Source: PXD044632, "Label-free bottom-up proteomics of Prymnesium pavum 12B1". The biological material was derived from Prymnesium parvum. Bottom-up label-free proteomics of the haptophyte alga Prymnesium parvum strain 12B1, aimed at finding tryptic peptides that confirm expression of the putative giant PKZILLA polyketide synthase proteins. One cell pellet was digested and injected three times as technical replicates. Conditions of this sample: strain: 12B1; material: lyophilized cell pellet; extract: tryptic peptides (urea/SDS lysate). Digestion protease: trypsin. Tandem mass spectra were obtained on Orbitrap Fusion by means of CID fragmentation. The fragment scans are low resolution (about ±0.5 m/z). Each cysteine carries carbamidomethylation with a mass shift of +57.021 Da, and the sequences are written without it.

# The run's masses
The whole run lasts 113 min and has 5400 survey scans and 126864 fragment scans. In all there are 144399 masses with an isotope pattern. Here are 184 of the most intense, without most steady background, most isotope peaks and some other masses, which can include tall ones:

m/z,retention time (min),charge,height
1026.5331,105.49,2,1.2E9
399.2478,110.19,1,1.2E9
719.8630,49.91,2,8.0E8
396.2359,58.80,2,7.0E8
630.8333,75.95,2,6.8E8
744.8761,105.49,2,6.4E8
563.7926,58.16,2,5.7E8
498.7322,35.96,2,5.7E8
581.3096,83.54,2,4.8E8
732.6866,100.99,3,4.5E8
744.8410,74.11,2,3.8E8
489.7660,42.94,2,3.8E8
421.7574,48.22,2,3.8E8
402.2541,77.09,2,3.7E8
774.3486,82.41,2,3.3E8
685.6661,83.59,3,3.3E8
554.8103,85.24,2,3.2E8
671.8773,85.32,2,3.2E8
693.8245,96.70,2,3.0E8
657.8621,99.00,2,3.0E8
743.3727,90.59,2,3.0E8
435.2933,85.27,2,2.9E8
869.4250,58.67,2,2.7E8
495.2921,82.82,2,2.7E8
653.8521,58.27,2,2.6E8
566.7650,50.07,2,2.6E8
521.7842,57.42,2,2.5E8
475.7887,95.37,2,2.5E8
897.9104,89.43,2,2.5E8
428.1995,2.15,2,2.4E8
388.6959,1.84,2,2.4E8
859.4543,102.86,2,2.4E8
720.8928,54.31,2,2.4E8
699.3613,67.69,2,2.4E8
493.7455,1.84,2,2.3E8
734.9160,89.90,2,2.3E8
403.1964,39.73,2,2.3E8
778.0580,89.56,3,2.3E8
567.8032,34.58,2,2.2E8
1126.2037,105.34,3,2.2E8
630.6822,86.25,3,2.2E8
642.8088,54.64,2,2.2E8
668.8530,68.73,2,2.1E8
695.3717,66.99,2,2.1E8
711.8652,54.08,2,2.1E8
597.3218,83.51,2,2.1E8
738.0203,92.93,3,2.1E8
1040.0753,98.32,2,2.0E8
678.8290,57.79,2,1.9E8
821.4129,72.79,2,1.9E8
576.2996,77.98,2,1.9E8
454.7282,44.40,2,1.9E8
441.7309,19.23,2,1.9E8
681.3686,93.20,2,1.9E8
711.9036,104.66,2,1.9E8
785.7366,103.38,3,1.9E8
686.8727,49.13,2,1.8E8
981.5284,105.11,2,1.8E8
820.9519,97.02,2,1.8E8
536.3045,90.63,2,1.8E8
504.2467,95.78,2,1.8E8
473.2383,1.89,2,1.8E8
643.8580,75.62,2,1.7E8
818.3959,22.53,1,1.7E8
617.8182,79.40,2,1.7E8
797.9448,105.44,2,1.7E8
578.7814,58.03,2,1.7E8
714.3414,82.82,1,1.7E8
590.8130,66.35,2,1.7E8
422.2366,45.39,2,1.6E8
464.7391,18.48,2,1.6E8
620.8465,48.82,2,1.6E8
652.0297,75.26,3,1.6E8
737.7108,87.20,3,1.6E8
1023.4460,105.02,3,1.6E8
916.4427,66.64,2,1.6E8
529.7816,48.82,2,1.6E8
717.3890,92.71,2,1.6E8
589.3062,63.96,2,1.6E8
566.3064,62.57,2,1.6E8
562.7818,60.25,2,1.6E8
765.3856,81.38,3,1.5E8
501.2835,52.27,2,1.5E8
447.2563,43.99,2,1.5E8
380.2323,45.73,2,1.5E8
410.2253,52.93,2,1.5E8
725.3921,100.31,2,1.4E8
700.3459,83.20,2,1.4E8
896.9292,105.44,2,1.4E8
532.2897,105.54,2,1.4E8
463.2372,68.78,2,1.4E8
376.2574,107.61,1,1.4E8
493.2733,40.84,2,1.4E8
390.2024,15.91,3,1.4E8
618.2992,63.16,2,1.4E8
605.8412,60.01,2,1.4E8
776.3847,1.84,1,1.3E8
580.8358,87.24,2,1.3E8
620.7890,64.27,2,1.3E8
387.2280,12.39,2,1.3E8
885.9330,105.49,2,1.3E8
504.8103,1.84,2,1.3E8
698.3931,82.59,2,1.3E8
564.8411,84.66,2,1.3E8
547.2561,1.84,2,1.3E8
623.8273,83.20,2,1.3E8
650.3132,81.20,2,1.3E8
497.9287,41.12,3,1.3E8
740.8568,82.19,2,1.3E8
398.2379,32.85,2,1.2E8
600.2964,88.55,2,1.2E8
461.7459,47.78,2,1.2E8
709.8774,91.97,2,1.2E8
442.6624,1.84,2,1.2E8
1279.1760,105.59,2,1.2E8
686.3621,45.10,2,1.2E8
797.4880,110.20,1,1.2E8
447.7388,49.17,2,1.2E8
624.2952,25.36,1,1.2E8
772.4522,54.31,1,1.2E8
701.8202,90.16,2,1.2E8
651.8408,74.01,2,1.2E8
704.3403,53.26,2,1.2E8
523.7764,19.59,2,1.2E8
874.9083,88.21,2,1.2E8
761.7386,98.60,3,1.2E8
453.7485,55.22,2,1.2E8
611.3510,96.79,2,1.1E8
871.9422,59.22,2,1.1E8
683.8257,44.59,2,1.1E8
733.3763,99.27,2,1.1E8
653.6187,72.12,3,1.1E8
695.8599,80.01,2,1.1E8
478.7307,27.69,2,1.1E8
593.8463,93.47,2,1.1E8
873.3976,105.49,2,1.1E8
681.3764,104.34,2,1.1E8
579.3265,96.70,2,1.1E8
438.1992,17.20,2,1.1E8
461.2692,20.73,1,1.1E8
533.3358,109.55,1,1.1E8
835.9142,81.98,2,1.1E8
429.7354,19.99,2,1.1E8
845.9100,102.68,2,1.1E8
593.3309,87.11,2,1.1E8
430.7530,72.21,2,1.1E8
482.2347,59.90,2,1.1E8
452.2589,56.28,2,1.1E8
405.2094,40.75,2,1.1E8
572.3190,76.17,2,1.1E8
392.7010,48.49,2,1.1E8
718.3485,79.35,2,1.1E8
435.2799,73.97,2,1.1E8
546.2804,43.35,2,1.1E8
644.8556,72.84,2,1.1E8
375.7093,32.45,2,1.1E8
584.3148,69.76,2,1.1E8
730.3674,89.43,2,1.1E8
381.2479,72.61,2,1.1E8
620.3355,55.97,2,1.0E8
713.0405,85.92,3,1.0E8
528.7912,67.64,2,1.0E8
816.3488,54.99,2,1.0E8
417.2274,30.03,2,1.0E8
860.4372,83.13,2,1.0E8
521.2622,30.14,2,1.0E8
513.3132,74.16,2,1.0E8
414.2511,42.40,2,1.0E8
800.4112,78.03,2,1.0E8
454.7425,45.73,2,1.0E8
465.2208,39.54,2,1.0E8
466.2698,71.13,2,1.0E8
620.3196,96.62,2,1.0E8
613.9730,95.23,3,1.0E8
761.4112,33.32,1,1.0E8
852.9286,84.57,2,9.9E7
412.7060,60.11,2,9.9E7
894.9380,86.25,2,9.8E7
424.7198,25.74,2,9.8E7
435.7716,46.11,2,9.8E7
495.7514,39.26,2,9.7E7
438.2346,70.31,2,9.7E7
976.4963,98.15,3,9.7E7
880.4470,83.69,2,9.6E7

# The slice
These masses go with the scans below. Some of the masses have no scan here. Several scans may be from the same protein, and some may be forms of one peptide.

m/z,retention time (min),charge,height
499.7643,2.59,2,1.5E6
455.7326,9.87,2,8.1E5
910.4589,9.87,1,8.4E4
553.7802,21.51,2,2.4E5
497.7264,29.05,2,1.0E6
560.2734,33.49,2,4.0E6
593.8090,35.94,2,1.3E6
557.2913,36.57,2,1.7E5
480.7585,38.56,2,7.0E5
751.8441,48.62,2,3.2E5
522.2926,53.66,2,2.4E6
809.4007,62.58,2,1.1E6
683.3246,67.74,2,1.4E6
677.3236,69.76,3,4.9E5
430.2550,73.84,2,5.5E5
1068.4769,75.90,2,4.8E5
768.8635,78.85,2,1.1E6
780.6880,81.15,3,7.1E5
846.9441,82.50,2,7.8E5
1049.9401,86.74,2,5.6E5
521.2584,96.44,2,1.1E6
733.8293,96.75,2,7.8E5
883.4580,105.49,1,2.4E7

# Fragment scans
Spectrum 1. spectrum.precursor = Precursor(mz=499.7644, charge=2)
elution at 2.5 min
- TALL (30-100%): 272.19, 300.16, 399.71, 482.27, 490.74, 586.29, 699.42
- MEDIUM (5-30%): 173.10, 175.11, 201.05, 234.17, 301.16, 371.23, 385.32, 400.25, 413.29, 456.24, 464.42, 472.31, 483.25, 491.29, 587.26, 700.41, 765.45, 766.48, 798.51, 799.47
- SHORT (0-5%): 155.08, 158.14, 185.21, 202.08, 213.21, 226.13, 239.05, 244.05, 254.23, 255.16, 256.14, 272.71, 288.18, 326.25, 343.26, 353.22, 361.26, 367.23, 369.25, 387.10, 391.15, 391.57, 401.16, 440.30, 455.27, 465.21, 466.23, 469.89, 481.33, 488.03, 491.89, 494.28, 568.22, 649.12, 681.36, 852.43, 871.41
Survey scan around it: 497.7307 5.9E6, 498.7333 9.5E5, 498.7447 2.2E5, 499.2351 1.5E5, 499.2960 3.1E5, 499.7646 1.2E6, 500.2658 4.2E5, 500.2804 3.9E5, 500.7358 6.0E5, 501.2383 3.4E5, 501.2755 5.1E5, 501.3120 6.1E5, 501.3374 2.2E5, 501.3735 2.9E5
Peptide matches:
1) AEVISQHSK: 99%
Source protein: EF-hand domain-containing protein (AB1Y20_003439, A0AB34JBP1)
Annotated peaks: a3+ (272.19), y5+ (586.29), b5-H2O+ or y4-NH3+ (482.27), precursor-H2O++ (490.74), b3+ (300.16), y6+ (699.42), y7++ (399.71), b2+ (201.05), y7+ (798.51), y6+ 13C (700.41), y5+ 13C (587.26), y7+ 13C (799.47), y3+ (371.23), y8++ (464.42), b4+ (413.29), y2+ (234.17), a2+ (173.10), b7+ (765.45), a5+ (472.31), y4-H2O+ (481.33), y5-H2O+ (568.22), y6-H2O+ (681.36), y3-H2O+ (353.22), b8+ (852.43)

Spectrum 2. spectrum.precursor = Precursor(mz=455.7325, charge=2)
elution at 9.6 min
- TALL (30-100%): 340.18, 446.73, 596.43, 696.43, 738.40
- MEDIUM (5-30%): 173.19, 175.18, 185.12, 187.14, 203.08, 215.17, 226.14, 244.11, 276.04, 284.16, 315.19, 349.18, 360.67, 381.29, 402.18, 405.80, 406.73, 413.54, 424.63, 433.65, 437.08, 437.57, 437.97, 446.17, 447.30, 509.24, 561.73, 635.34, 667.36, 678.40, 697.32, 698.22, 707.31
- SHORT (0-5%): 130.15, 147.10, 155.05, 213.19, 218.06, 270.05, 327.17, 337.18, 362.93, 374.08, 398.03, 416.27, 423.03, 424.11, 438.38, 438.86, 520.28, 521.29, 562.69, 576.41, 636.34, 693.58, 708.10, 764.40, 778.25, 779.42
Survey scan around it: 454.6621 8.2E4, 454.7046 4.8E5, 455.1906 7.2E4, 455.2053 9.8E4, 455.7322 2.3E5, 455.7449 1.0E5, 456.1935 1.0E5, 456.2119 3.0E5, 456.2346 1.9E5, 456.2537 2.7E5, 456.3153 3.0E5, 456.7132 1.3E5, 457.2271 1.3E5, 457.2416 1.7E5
Peptide matches:
1) ATAASGAYAK: 99%
Source protein: Matrin-type domain-containing protein (AB1Y20_013975, A0AB34II01)
Annotated peaks: precursor-H2O++ (446.73), y8+ (738.40), y6+ (596.43), y7+ (667.36), b2+ (173.19), y5+ (509.24), b3-H2O+ (226.14), b4+ (315.19), b5+ (402.18), b3+ (244.11), y3+ (381.29), b9+ (764.40), b2-H2O+ (155.05), y1-NH3+ (130.15), y1+ (147.10)

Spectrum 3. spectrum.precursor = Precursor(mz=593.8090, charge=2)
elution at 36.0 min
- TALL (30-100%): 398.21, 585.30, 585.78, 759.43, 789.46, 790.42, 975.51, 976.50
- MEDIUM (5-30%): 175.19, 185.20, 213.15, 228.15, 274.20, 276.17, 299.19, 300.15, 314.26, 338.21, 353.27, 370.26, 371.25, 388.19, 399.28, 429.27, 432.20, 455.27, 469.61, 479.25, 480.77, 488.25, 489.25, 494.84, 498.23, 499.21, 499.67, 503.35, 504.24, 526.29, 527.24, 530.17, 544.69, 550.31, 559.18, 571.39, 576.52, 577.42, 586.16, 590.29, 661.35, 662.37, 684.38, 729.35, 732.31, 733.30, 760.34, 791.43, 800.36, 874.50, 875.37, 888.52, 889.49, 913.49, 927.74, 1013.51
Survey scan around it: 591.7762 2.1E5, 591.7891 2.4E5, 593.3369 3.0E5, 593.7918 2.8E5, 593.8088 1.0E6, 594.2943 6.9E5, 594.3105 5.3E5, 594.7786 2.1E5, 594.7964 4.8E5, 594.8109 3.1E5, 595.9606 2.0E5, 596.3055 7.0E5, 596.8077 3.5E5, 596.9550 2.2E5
Peptide matches:
1) AGVAVGAASDNVR: 99%
Source protein: Amidohydrolase 3 domain-containing protein (AB1Y20_002493, A0AB34J948)
Annotated peaks: precursor-H2O++ (585.30), precursor-NH3++ (585.78), y8+ (789.46), b5+ (398.21), y6+ (661.35), a5+ or y3-H2O+ (370.26), b4+ (299.19), y3+ (388.19), b7+ (526.29), b9+ (684.38), y5+ (590.29), b11+ (913.49), y1+ (175.19), y2+ (274.20), y7+ (732.31), y9+ (888.52), y4+ (503.35), b6+ (455.27), b3+ (228.15)

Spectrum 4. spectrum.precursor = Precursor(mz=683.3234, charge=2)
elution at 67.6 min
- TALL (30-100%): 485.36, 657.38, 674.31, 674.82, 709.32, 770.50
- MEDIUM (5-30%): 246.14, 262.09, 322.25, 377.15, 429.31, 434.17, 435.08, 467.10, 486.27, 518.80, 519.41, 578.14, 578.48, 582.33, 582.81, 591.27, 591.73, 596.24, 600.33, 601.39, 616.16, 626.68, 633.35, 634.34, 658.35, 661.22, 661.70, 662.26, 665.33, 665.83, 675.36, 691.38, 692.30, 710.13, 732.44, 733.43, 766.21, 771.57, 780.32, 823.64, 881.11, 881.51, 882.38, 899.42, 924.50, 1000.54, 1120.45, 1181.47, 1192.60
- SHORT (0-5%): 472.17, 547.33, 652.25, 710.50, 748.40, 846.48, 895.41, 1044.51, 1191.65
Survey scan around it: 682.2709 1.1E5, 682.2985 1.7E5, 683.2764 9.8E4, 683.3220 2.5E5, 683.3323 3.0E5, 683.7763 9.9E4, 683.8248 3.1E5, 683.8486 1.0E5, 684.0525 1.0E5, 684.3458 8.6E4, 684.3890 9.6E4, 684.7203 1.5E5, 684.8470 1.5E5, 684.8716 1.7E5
Peptide matches:
1) AMYTELGDPAAAR: 99%
Source protein: Matrin-type domain-containing protein (AB1Y20_013975, A0AB34II01)
Annotated peaks: y7+ (657.38), y8+ (770.50), y5+ (485.36), b6+ (709.32), precursor-H2O++ (674.31), y6+ (600.33), y7+ 13C (658.35), b8+ or y9-H2O+ (881.51), b5+ (596.24), b6-H2O+ (691.38), y11++ or y6-H2O+ (582.33), b5-H2O+ (578.14), y9+ (899.42), b7+ (766.21), b6-H2O+ 13C (692.30), y8+ 13C (771.57), b6+ 13C (710.13), y2+ (246.14), y10+ (1000.54), y6+ 13C (601.39), b11+ (1120.45), y5+ 13C (486.27), b7-H2O+ (748.40), b12+ (1191.65)

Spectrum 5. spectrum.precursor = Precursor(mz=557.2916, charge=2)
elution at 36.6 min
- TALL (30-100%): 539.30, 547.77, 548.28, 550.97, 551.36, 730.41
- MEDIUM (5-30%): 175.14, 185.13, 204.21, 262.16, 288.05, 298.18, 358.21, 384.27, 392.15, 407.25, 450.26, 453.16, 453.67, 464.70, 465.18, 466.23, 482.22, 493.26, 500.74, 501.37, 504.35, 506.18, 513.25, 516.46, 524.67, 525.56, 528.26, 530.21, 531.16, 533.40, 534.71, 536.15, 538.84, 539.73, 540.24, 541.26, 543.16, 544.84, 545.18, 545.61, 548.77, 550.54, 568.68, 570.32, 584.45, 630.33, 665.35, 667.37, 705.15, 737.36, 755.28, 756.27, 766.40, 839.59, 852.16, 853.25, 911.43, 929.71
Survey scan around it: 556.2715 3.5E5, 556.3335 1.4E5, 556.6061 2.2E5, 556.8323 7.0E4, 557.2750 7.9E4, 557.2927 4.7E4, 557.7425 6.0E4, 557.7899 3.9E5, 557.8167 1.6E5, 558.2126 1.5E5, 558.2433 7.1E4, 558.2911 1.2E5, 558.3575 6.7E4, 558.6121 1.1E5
Peptide matches: unknown

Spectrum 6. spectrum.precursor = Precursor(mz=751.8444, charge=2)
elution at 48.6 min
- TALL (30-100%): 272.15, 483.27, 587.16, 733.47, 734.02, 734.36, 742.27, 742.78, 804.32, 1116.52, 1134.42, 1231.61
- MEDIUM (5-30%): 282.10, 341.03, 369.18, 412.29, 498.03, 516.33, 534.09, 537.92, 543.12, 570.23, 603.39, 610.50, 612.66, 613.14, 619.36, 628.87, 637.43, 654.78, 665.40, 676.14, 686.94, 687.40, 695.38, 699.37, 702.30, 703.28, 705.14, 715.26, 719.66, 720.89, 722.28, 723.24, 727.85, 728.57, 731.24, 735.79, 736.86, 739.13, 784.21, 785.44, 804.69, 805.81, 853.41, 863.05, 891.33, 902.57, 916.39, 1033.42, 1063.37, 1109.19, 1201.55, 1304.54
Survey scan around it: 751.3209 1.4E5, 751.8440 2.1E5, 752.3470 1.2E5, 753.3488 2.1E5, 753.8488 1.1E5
Peptide matches:
1) VVGIADGSGCAEDPR: 99%
Source protein: Glutamate/phenylalanine/leucine/valine/L-tryptophan dehydrogenase C-terminal domain-containing protein (AB1Y20_015066, A0AB34JZN8)
Annotated peaks: y2+ (272.15), b13+ (1231.61), precursor-H2O++ (742.78), b12+ (1116.52), y11+ (1134.42), y5+ (587.16), y7+ (804.32), y14++ (702.30), y8+ (891.33), y10+ (1063.37), b8+ (699.37), b4+ (369.18), b10+ (916.39), y13+ (1304.54), y5-NH3+ (570.23), a5+ (412.29), y4+ (516.33)

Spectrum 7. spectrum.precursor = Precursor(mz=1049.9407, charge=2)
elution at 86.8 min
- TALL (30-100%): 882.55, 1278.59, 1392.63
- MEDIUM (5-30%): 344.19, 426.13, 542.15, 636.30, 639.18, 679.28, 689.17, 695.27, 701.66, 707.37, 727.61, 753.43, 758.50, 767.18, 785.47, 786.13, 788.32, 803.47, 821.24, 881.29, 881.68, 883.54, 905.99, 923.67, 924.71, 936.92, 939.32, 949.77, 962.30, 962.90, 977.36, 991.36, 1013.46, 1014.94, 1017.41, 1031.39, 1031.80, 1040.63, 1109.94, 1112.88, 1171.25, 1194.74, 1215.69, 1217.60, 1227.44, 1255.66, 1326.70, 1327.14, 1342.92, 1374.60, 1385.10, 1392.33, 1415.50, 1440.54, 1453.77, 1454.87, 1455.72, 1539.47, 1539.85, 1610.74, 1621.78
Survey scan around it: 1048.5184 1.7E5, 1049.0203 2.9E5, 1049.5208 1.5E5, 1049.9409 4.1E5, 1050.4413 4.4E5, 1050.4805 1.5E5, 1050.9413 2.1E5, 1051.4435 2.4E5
Peptide matches:
1) AESGGSAFNPELDEEFEDR: 90%
Source protein: Matrin-type domain-containing protein (AB1Y20_013975, A0AB34II01)
Annotated peaks: y10+ (1278.59), y11+ (1392.63), y12+ (1539.47), b8+ (707.37), b9+ (821.24), y7+ (939.32), b8-H2O+ (689.17), y13+ (1610.74), b9-H2O+ (803.47), y11-H2O+ (1374.60), y5+ (695.27), b7-H2O+ (542.15), a8+ (679.28)

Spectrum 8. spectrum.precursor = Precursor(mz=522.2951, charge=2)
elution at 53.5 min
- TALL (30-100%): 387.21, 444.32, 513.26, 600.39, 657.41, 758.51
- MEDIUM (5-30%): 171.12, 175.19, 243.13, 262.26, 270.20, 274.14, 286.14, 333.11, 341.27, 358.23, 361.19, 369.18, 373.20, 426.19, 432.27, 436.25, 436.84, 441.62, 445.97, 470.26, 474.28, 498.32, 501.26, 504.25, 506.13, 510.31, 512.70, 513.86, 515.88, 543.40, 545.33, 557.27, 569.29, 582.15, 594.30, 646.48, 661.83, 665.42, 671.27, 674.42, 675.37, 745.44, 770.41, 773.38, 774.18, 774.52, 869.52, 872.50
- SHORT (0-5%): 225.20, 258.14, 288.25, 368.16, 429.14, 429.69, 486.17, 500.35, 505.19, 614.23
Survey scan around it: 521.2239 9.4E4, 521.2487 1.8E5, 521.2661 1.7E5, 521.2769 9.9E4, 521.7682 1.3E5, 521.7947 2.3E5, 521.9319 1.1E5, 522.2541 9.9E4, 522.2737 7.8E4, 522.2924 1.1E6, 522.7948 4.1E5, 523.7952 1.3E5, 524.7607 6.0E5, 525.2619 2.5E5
Peptide matches:
1) GDITGGVAVVR: 99%
Source protein: Glycolipid transfer protein domain-containing protein (AB1Y20_009221, A0AB34K0U5)
Annotated peaks: precursor-H2O++ (513.26), y7+ (657.41), y4+ (444.32), y8+ (758.51), y6+ (600.39), b4+ (387.21), y2+ (274.14), y3+ (373.20), b9+ (770.41), b8+ (671.27), y9++ (436.25), b10+ (869.52), b3+ (286.14), y1+ (175.19), b4-H2O+ (369.18), y5+ (543.40), b5-H2O+ (426.19), b6+ (501.26), a3+ (258.14)

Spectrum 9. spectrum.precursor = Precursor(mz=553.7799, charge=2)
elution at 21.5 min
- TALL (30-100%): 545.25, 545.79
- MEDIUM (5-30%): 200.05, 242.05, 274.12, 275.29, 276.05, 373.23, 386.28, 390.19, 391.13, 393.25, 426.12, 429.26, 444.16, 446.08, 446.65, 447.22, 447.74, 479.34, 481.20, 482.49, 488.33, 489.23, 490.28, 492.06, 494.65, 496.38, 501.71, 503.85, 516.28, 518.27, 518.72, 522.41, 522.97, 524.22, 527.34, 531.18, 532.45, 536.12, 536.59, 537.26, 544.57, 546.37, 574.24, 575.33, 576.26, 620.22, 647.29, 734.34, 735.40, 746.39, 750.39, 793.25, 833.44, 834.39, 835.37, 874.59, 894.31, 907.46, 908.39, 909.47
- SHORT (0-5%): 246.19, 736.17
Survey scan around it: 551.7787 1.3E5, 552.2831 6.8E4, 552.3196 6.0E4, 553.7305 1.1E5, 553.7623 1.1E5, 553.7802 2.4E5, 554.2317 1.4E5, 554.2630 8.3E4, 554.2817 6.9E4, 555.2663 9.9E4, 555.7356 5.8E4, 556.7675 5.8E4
Peptide matches: no confident match

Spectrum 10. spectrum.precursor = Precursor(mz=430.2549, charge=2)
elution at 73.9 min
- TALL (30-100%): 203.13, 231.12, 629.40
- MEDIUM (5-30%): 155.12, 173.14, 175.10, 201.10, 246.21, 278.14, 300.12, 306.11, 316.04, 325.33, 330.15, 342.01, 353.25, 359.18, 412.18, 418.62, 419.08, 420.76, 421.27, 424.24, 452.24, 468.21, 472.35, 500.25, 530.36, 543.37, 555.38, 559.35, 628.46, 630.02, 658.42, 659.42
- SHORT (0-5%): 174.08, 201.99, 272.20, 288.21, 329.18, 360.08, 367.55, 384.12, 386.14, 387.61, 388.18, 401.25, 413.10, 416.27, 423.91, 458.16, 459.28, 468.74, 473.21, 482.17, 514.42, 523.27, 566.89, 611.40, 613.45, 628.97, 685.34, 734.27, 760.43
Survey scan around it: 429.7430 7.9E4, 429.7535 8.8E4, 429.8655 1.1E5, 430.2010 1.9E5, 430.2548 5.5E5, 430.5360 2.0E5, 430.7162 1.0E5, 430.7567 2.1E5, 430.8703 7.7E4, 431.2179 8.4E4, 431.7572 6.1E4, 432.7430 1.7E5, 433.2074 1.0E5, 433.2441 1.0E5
Peptide matches:
1) VMVELLR: 95%
Source protein: Dynamin GTPase (AB1Y20_021226, A0AB34JKX7)
Annotated peaks: y5+ (629.40), b2+ (231.12), a2+ (203.13), y4+ (530.36), precursor-H2O++ (421.27), y1+ (175.10), b3+ (330.15), y3+ (401.25), b6+ (685.34), y6+ (760.43), b4+ (459.28), y5-H2O+ (611.40), y2+ (288.21)

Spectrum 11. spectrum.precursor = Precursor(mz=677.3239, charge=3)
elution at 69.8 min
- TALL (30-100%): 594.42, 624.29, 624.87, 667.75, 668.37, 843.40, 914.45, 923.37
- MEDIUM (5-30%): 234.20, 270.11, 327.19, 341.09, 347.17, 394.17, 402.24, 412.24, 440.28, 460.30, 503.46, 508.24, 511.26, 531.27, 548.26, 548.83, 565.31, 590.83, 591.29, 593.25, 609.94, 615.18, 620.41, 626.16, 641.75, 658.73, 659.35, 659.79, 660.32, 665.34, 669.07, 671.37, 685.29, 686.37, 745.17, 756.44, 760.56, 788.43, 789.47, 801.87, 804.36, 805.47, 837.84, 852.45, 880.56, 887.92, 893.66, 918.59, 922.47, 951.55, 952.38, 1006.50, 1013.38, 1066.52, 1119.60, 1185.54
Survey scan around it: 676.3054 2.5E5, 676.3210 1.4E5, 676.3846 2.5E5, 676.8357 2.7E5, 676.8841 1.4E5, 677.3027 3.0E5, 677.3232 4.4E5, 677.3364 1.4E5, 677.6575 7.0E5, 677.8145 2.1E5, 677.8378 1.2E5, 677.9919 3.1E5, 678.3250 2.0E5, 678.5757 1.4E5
Peptide matches: not identified

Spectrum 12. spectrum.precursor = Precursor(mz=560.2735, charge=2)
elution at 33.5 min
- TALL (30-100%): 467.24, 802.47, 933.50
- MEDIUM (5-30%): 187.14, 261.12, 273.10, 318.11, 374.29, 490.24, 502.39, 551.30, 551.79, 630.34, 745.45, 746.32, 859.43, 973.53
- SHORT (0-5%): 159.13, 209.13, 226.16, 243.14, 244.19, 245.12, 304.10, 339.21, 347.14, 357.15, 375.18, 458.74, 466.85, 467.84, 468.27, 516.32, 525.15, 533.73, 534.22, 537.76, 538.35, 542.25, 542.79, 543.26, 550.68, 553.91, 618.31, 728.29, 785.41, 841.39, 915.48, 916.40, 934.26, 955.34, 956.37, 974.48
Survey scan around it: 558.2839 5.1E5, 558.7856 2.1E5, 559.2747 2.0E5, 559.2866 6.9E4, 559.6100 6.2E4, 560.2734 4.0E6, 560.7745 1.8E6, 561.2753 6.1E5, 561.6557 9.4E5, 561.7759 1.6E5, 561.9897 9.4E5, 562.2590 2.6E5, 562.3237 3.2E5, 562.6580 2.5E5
Peptide matches:
1) SVMGDQQLNK: 99%
Source protein: EF-hand domain-containing protein (AB1Y20_003439, A0AB34JBP1)
Annotated peaks: y8++ (467.24), y8+ (933.50), y7+ (802.47), precursor-H2O++ (551.30), b2+ (187.14), b8+ (859.43), y2+ (261.12), b9+ (973.53), y6+ (745.45), y3+ (374.29), b3+ (318.11), y5+ (630.34), b5+ (490.24), b7+ (746.32), y4+ (502.39), a2+ (159.13), b9+ 13C (974.48), b6+ (618.31), b8-H2O+ (841.39), y2-NH3+ (244.19), b4+ (375.18), b9-NH3+ (956.37)

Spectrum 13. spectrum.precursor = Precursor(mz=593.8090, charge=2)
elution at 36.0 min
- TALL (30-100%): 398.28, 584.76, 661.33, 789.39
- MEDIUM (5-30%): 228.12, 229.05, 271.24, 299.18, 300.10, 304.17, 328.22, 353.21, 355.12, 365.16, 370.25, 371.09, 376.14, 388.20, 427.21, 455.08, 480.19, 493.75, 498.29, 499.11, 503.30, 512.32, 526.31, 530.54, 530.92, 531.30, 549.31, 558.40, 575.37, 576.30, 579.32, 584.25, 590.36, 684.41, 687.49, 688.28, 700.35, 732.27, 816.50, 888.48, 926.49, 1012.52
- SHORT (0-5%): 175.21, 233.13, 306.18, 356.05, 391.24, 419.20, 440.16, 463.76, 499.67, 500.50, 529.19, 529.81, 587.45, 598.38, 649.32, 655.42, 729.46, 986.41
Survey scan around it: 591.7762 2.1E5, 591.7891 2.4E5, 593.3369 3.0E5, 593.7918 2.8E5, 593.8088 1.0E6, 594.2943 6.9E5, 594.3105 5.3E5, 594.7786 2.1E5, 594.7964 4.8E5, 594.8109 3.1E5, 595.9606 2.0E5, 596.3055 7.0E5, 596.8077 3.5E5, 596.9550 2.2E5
The same precursor as scan 3 and at about the same time. The peaks in common include that scan's y1+, y3+, y4+, y5+, y6+, y7+, y8+ and y9+.
Peptide matches:
1) AGVAVGAASDNVR: 99%
Source protein: Amidohydrolase 3 domain-containing protein (AB1Y20_002493, A0AB34J948)
Annotated peaks: y8+ (789.39), b5+ (398.28), y6+ (661.33), precursor-H2O++ (584.76), y7+ (732.27), b4+ (299.18), y12-H2O++ (549.31), b7+ (526.31), a5+ or y3-H2O+ (370.25), y9+ (888.48), y3+ (388.20), y4+ (503.30), y5+ (590.36), y10++ (480.19), a7+ (498.29), b9+ (684.41), b12+ (1012.52), b3+ (228.12), y12++ (558.40), b8-H2O+ (579.32), a4+ (271.24), y1+ (175.21), y11++ (529.81)

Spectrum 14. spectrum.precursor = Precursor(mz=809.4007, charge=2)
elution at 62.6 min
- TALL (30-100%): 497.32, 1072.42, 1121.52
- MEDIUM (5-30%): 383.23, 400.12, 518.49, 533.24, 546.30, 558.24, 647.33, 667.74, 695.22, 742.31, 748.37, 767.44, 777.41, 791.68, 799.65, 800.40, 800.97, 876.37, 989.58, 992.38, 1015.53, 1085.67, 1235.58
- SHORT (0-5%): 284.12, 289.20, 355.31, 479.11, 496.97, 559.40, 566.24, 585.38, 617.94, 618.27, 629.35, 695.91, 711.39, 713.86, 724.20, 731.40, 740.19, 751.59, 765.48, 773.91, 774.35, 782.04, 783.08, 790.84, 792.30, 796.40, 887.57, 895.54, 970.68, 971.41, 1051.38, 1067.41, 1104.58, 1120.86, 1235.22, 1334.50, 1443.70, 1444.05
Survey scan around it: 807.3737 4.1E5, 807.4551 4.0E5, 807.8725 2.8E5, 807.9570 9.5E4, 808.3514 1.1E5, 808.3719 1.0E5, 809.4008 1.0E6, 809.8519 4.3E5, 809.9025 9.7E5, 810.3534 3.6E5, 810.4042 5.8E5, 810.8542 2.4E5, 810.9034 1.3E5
Peptide matches:
1) AP(+15.99)AASSQLQTNPFNR: 65%
Source protein: Dynamin GTPase (AB1Y20_021226, A0AB34JKX7), if the peptide is right
Annotated peaks: y4+ (533.24), precursor-H2O++ (800.40), y5+ (647.33), y8+ (989.58), y6+ (748.37), b11+ (1085.67), y7+ (876.37), b8+ (742.31), y6-NH3+ (731.40), b11-H2O+ (1067.41), b14+ (1443.70), y14++ (773.91), y2+ (289.20)

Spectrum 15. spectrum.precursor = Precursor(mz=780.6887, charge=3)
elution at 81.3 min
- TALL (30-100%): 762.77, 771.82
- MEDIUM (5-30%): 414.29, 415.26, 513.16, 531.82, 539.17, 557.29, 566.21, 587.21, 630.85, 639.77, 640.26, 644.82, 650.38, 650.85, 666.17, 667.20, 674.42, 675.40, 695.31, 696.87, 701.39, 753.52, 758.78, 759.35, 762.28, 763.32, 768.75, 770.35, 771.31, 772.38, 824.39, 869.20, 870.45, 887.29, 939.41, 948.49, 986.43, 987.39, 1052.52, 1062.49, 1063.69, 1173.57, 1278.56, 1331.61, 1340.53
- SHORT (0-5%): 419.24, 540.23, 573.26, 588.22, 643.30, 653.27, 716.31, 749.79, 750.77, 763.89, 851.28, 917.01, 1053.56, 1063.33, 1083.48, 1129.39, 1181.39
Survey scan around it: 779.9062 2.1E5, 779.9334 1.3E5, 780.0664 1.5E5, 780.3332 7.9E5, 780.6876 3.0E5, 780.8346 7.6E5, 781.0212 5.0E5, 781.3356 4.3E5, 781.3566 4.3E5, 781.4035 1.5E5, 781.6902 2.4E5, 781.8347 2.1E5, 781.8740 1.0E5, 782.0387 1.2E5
Compared with scan 7, this peptide measures about 241.18 Da heavier. Shared peaks include that scan's y5+, y7+ and y10+. Shifted by that mass: that scan's b8+ to 948.49 (b10+ here), b9+ to 1062.49 (b11+ here).
Peptide matches:
1) LKAESGGSAFNPELDEEFEDR: 99%
Source protein: Matrin-type domain-containing protein (AB1Y20_013975, A0AB34II01)
Annotated peaks: b11+ (1062.49), a4+ (414.29), y10++ (639.77), y7+ (939.41), b15++ (759.35), y4+ (566.21), b14++ (701.39), y5+ (695.31), y6+ (824.39), y8+ (1052.52), b10+ (948.49), y10+ (1278.56), b13++ (644.82), y11++ (696.87), y12++ (770.35), b11++ (531.82), b11+ 13C (1063.33), y9+ (1181.39), y3+ (419.24), y8+ 13C (1053.56), b7+ (643.30), b20++ (1083.48)

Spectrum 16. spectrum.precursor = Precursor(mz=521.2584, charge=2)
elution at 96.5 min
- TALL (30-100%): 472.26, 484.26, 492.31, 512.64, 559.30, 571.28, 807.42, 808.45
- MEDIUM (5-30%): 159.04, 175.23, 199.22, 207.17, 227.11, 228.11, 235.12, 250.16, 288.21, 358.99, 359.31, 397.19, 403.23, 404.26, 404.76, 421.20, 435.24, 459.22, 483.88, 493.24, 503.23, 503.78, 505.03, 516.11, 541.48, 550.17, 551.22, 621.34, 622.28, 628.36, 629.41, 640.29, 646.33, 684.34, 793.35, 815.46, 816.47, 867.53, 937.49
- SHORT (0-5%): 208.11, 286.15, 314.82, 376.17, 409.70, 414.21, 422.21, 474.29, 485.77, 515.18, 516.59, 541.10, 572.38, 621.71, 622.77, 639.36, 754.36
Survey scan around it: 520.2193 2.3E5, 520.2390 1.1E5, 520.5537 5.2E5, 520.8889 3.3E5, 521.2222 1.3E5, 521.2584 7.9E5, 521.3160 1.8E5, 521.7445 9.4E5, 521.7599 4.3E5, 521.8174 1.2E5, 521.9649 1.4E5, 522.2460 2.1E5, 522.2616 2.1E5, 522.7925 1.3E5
Peptide matches:
1) AYWEGFLR: 99%
Source protein: Matrin-type domain-containing protein (AB1Y20_013975, A0AB34II01)
Annotated peaks: precursor-H2O++ (512.64), y6+ (807.42), y4+ (492.31), y6+ 13C (808.45), y6++ (404.26), a2+ (207.17), b2+ (235.12), y5+ (621.34), b4+ (550.17), b3+ (421.20), y2+ (288.21), b3-H2O+ (403.23), y1+ (175.23), y4+ 13C (493.24), immonium W (159.04), y3+ (435.24), b7+ (867.53), b6+ (754.36), y7++ (485.77), y4-H2O+ (474.29), b3+ 13C (422.21)

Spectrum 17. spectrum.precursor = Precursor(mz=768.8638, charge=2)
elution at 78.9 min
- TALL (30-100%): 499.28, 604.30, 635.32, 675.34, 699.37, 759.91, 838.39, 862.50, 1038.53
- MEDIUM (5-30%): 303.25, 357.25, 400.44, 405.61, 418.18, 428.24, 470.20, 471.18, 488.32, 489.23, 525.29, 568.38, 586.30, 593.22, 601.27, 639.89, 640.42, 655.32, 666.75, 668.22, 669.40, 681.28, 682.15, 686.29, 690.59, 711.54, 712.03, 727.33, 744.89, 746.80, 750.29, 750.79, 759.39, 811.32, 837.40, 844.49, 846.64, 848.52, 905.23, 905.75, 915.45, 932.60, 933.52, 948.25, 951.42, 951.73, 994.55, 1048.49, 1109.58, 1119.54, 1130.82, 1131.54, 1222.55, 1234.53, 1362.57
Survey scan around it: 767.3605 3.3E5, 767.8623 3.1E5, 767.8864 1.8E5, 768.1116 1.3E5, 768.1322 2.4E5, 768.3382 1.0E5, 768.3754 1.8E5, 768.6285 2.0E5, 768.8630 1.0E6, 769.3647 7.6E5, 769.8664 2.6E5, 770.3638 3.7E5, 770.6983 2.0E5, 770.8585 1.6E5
Peptide matches:
1) GEQLASLYADADGAR: 99%
Source protein: Matrin-type domain-containing protein (AB1Y20_013975, A0AB34II01)
Annotated peaks: y8+ (838.39), y10+ (1038.53), y7+ (675.34), precursor-H2O++ (759.91), b7+ (699.37), y6+ (604.30), b5+ (499.28), b8+ (862.50), y11+ (1109.58), b9+ (933.52), y9+ (951.42), b11+ (1119.54), b12+ (1234.53), b6+ (586.30), y4+ (418.18), y3+ (303.25), b10+ (1048.49), y12+ (1222.55), b6-H2O+ (568.38), y5+ (489.23), b8-H2O+ (844.49), b9-H2O+ (915.45), b14+ (1362.57), b4+ (428.24)

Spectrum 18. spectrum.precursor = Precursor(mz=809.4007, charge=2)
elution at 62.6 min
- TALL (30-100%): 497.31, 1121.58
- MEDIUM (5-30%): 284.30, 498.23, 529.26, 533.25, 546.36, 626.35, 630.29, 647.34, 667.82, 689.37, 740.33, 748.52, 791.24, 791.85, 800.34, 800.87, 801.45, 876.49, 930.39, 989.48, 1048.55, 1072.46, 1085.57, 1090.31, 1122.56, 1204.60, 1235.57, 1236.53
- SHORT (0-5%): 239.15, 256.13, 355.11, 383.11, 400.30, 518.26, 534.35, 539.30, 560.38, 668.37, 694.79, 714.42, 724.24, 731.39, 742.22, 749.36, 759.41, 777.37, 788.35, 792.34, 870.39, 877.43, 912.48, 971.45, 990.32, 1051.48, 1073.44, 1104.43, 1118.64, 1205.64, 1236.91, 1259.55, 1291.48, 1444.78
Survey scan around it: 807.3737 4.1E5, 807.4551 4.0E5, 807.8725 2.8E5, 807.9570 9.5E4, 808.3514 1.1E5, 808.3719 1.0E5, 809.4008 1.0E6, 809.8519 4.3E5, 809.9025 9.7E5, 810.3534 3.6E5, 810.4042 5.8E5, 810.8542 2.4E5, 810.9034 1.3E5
Peptide matches:
1) AP(+15.99)AASSQLQTNPFNR: 70%
Source protein: Dynamin GTPase (AB1Y20_021226, A0AB34JKX7), if the peptide is right
Annotated peaks: y5-NH3+ (630.29), y4+ (533.25), precursor-H2O++ (800.34), y8+ (989.48), y6+ (748.52), b11+ (1085.57), y5+ (647.34), y7+ (876.49), y10+ (1204.60), b9+ (870.39), y4+ 13C (534.35), b10+ (971.45), y8+ 13C (990.32), y6+ 13C (749.36), y10+ 13C (1205.64), a8+ (714.42), b3+ (256.13), y6-NH3+ (731.39), y7+ 13C (877.43), b3-NH3+ (239.15)

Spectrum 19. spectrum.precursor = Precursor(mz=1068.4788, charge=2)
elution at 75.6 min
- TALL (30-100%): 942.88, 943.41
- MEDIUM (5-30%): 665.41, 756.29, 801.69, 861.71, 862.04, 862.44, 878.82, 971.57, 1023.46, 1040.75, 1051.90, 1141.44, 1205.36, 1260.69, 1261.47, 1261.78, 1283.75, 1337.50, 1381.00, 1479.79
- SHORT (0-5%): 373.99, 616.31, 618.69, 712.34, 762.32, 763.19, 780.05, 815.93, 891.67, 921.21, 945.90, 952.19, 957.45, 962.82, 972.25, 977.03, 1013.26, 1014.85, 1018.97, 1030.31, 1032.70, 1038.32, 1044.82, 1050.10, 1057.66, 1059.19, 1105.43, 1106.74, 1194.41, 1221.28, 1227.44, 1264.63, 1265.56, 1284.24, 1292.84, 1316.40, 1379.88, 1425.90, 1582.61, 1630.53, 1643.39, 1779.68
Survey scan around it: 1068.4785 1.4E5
Peptide matches: no reliable match

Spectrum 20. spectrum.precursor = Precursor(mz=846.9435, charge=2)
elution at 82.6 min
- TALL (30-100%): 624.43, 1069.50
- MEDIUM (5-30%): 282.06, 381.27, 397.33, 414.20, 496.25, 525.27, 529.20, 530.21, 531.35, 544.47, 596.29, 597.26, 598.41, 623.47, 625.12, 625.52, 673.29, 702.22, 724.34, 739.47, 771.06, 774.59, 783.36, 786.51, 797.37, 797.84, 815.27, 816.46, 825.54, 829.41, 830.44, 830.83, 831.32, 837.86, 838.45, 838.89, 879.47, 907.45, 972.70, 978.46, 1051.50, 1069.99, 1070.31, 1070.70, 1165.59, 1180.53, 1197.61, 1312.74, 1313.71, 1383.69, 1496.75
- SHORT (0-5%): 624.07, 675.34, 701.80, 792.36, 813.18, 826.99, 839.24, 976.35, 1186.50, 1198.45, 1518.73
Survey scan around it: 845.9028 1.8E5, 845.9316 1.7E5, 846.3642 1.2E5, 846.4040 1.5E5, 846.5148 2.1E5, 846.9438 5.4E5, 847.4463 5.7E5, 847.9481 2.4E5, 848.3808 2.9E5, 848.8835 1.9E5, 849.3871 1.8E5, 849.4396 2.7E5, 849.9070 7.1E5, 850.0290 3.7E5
Peptide matches:
1) VPIADQPADIEQQLR: 99%
Source protein: Dynamin GTPase (AB1Y20_021226, A0AB34JKX7)
Annotated peaks: y9+ (1069.50), b6+ (624.43), precursor-H2O++ (837.86), y14++ (797.37), y6+ (786.51), b5+ (496.25), y10+ (1197.61), b9+ (907.45), y5+ (673.29), b8-H2O+ (774.59), y12+ (1383.69), y8+ (972.70), y4+ (544.47), y10-NH3+ (1180.53), b4+ (381.27), a9+ (879.47), y9-H2O+ (1051.50), y13+ (1496.75), y11+ (1312.74), a6+ (596.29), b14+ (1518.73), b8+ (792.36), y10+ 13C (1198.45)

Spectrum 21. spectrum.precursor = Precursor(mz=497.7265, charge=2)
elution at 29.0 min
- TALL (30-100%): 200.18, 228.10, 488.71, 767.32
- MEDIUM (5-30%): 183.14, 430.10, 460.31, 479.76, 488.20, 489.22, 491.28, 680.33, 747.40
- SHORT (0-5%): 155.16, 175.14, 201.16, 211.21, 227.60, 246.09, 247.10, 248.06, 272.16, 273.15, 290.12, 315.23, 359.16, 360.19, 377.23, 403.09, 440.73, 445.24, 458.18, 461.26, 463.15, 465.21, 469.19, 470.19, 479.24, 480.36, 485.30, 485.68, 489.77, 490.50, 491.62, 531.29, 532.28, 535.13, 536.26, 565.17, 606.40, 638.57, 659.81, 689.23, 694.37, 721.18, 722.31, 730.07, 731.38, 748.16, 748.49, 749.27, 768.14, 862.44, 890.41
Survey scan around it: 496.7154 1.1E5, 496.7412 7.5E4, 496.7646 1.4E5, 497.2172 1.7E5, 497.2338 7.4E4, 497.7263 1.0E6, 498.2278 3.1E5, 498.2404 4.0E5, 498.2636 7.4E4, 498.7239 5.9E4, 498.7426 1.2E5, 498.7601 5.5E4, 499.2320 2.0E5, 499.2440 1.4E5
Peptide matches:
1) NLSDGMETK: 99%
Source protein: Glycolipid transfer protein domain-containing protein (AB1Y20_009221, A0AB34K0U5)
Annotated peaks: y7+ (767.32), precursor-H2O++ (488.71), a2+ (200.18), b2+ (228.10), y6+ (680.33), b7+ (747.40), y4-NH3+ (491.28), b4+ (430.10), y5+ (565.17), y7-H2O+ (749.27), y7+ 13C (768.14), b3+ (315.23), y8++ (440.73)

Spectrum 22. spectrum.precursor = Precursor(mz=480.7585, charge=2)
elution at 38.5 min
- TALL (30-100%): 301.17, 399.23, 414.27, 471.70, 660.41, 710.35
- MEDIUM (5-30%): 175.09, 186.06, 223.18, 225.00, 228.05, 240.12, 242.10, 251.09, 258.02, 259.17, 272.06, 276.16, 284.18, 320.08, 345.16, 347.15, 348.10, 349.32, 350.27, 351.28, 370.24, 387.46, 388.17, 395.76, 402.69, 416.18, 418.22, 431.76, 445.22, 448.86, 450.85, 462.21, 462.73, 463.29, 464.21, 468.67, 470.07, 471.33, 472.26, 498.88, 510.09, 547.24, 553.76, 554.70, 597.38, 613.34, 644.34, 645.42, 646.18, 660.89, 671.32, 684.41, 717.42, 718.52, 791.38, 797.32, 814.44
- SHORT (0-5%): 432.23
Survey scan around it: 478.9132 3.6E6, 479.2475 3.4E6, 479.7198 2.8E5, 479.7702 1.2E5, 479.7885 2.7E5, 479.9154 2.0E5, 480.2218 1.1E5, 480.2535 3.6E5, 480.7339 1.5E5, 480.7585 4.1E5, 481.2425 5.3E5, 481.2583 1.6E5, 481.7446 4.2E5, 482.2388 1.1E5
Peptide matches:
1) YHIETLGK: 90%
Source protein: Glycolipid transfer protein domain-containing protein (AB1Y20_009221, A0AB34K0U5)
Annotated peaks: y6+ (660.41), b2+ (301.17), precursor-H2O++ (471.70), b3+ (414.27), y7++ (399.23), y5+ (547.24), b7+ (814.44), y4+ (418.22), y2-H2O+ (186.06), b5+ (644.34)

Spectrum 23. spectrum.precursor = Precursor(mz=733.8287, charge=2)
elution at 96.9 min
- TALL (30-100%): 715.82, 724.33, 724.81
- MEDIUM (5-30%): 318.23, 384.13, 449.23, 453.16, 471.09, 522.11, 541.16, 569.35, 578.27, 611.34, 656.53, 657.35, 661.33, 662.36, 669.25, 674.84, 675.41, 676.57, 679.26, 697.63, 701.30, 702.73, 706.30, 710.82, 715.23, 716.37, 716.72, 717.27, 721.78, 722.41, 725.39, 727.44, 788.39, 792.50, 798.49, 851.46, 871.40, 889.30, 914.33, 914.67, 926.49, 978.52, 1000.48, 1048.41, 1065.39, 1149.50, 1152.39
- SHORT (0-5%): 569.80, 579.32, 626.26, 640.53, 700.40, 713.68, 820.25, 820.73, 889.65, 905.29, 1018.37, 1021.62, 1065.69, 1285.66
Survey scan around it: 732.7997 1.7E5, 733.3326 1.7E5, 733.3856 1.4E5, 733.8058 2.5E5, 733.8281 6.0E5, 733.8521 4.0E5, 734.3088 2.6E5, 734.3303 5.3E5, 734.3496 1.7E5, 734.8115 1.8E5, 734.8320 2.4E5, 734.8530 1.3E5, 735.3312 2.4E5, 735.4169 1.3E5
Peptide matches:
1) (+42.01)-ANSSSWLTEMNGK: 99%
Source protein: Glycolipid transfer protein domain-containing protein (AB1Y20_009221, A0AB34K0U5)
Annotated peaks: precursor-H2O++ (724.81), y6+ (679.26), b7+ (788.39), y5+ (578.27), b9-H2O+ (1000.48), y4+ (449.23), y8+ (978.52), b6-H2O+ (657.35), b8+ (889.30), b10+ (1149.50), y7+ (792.50), b5-H2O+ (471.09), y6-H2O+ (661.33), y3+ (318.23), b6+ (675.41), y9-NH3+ (1048.41), b4-H2O+ (384.13), b8-H2O+ (871.40), y5+ 13C (579.32), b9+ (1018.37)

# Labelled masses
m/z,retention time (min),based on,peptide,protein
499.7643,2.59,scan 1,AEVISQHSK,EF-hand domain-containing protein (A0AB34JBP1)
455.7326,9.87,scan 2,ATAASGAYAK,Matrin-type domain-containing protein (A0AB34II01)
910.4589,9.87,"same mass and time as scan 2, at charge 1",ATAASGAYAK,Matrin-type domain-containing protein (A0AB34II01)
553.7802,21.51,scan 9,unknown,-
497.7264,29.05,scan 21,NLSDGMETK,Glycolipid transfer protein domain-containing protein (A0AB34K0U5)
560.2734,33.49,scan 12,SVMGDQQLNK,EF-hand domain-containing protein (A0AB34JBP1)
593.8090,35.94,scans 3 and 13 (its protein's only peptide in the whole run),AGVAVGAASDNVR,Amidohydrolase 3 domain-containing protein (A0AB34J948) (rests on one peptide)
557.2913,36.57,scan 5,unknown,-
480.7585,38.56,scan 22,YHIETLGK,Glycolipid transfer protein domain-containing protein (A0AB34K0U5)
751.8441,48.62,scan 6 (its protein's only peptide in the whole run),VVGIADGSGCAEDPR,Glutamate/phenylalanine/leucine/valine/L-tryptophan dehydrogenase C-terminal domain-containing protein (A0AB34JZN8) (rests on one peptide)
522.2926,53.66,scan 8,GDITGGVAVVR,Glycolipid transfer protein domain-containing protein (A0AB34K0U5)
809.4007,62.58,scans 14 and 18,AP(+15.99)AASSQLQTNPFNR (uncertain),"Dynamin GTPase (A0AB34JKX7), if the peptide is right"
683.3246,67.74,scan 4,AMYTELGDPAAAR,Matrin-type domain-containing protein (A0AB34II01)
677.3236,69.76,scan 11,unknown,-
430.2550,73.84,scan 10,VMVELLR,Dynamin GTPase (A0AB34JKX7)
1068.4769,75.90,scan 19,unknown,-
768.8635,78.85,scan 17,GEQLASLYADADGAR,Matrin-type domain-containing protein (A0AB34II01)
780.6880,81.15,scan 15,LKAESGGSAFNPELDEEFEDR,Matrin-type domain-containing protein (A0AB34II01)
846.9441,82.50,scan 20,VPIADQPADIEQQLR,Dynamin GTPase (A0AB34JKX7)
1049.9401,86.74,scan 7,AESGGSAFNPELDEEFEDR,Matrin-type domain-containing protein (A0AB34II01)
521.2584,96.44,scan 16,AYWEGFLR,Matrin-type domain-containing protein (A0AB34II01)
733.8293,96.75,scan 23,(+42.01)-ANSSSWLTEMNGK,Glycolipid transfer protein domain-containing protein (A0AB34K0U5)
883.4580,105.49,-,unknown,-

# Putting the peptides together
- Scans 1 and 12: 2 peptides of EF-hand domain-containing protein (AB1Y20_003439, A0AB34JBP1). These scans cover residues 157-166 and 169-177 of its 280 residues.
- Scans 2, 4, 7, 15, 16 and 17: 6 peptides of Matrin-type domain-containing protein (AB1Y20_013975, A0AB34II01). These scans cover residues 22-34, 58-72, 174-183, 190-197 and 469-489 of its 509 residues.
- Scans 8, 21, 22 and 23: 4 peptides of Glycolipid transfer protein domain-containing protein (AB1Y20_009221, A0AB34K0U5). These scans cover residues 2-14, 55-65, 85-92 and 122-130 of its 210 residues.
- Scans 10 and 20: 2 peptides of Dynamin GTPase (AB1Y20_021226, A0AB34JKX7). These scans cover residues 144-158 and 437-443 of its 715 residues. Scans 14 and 18 may belong here too.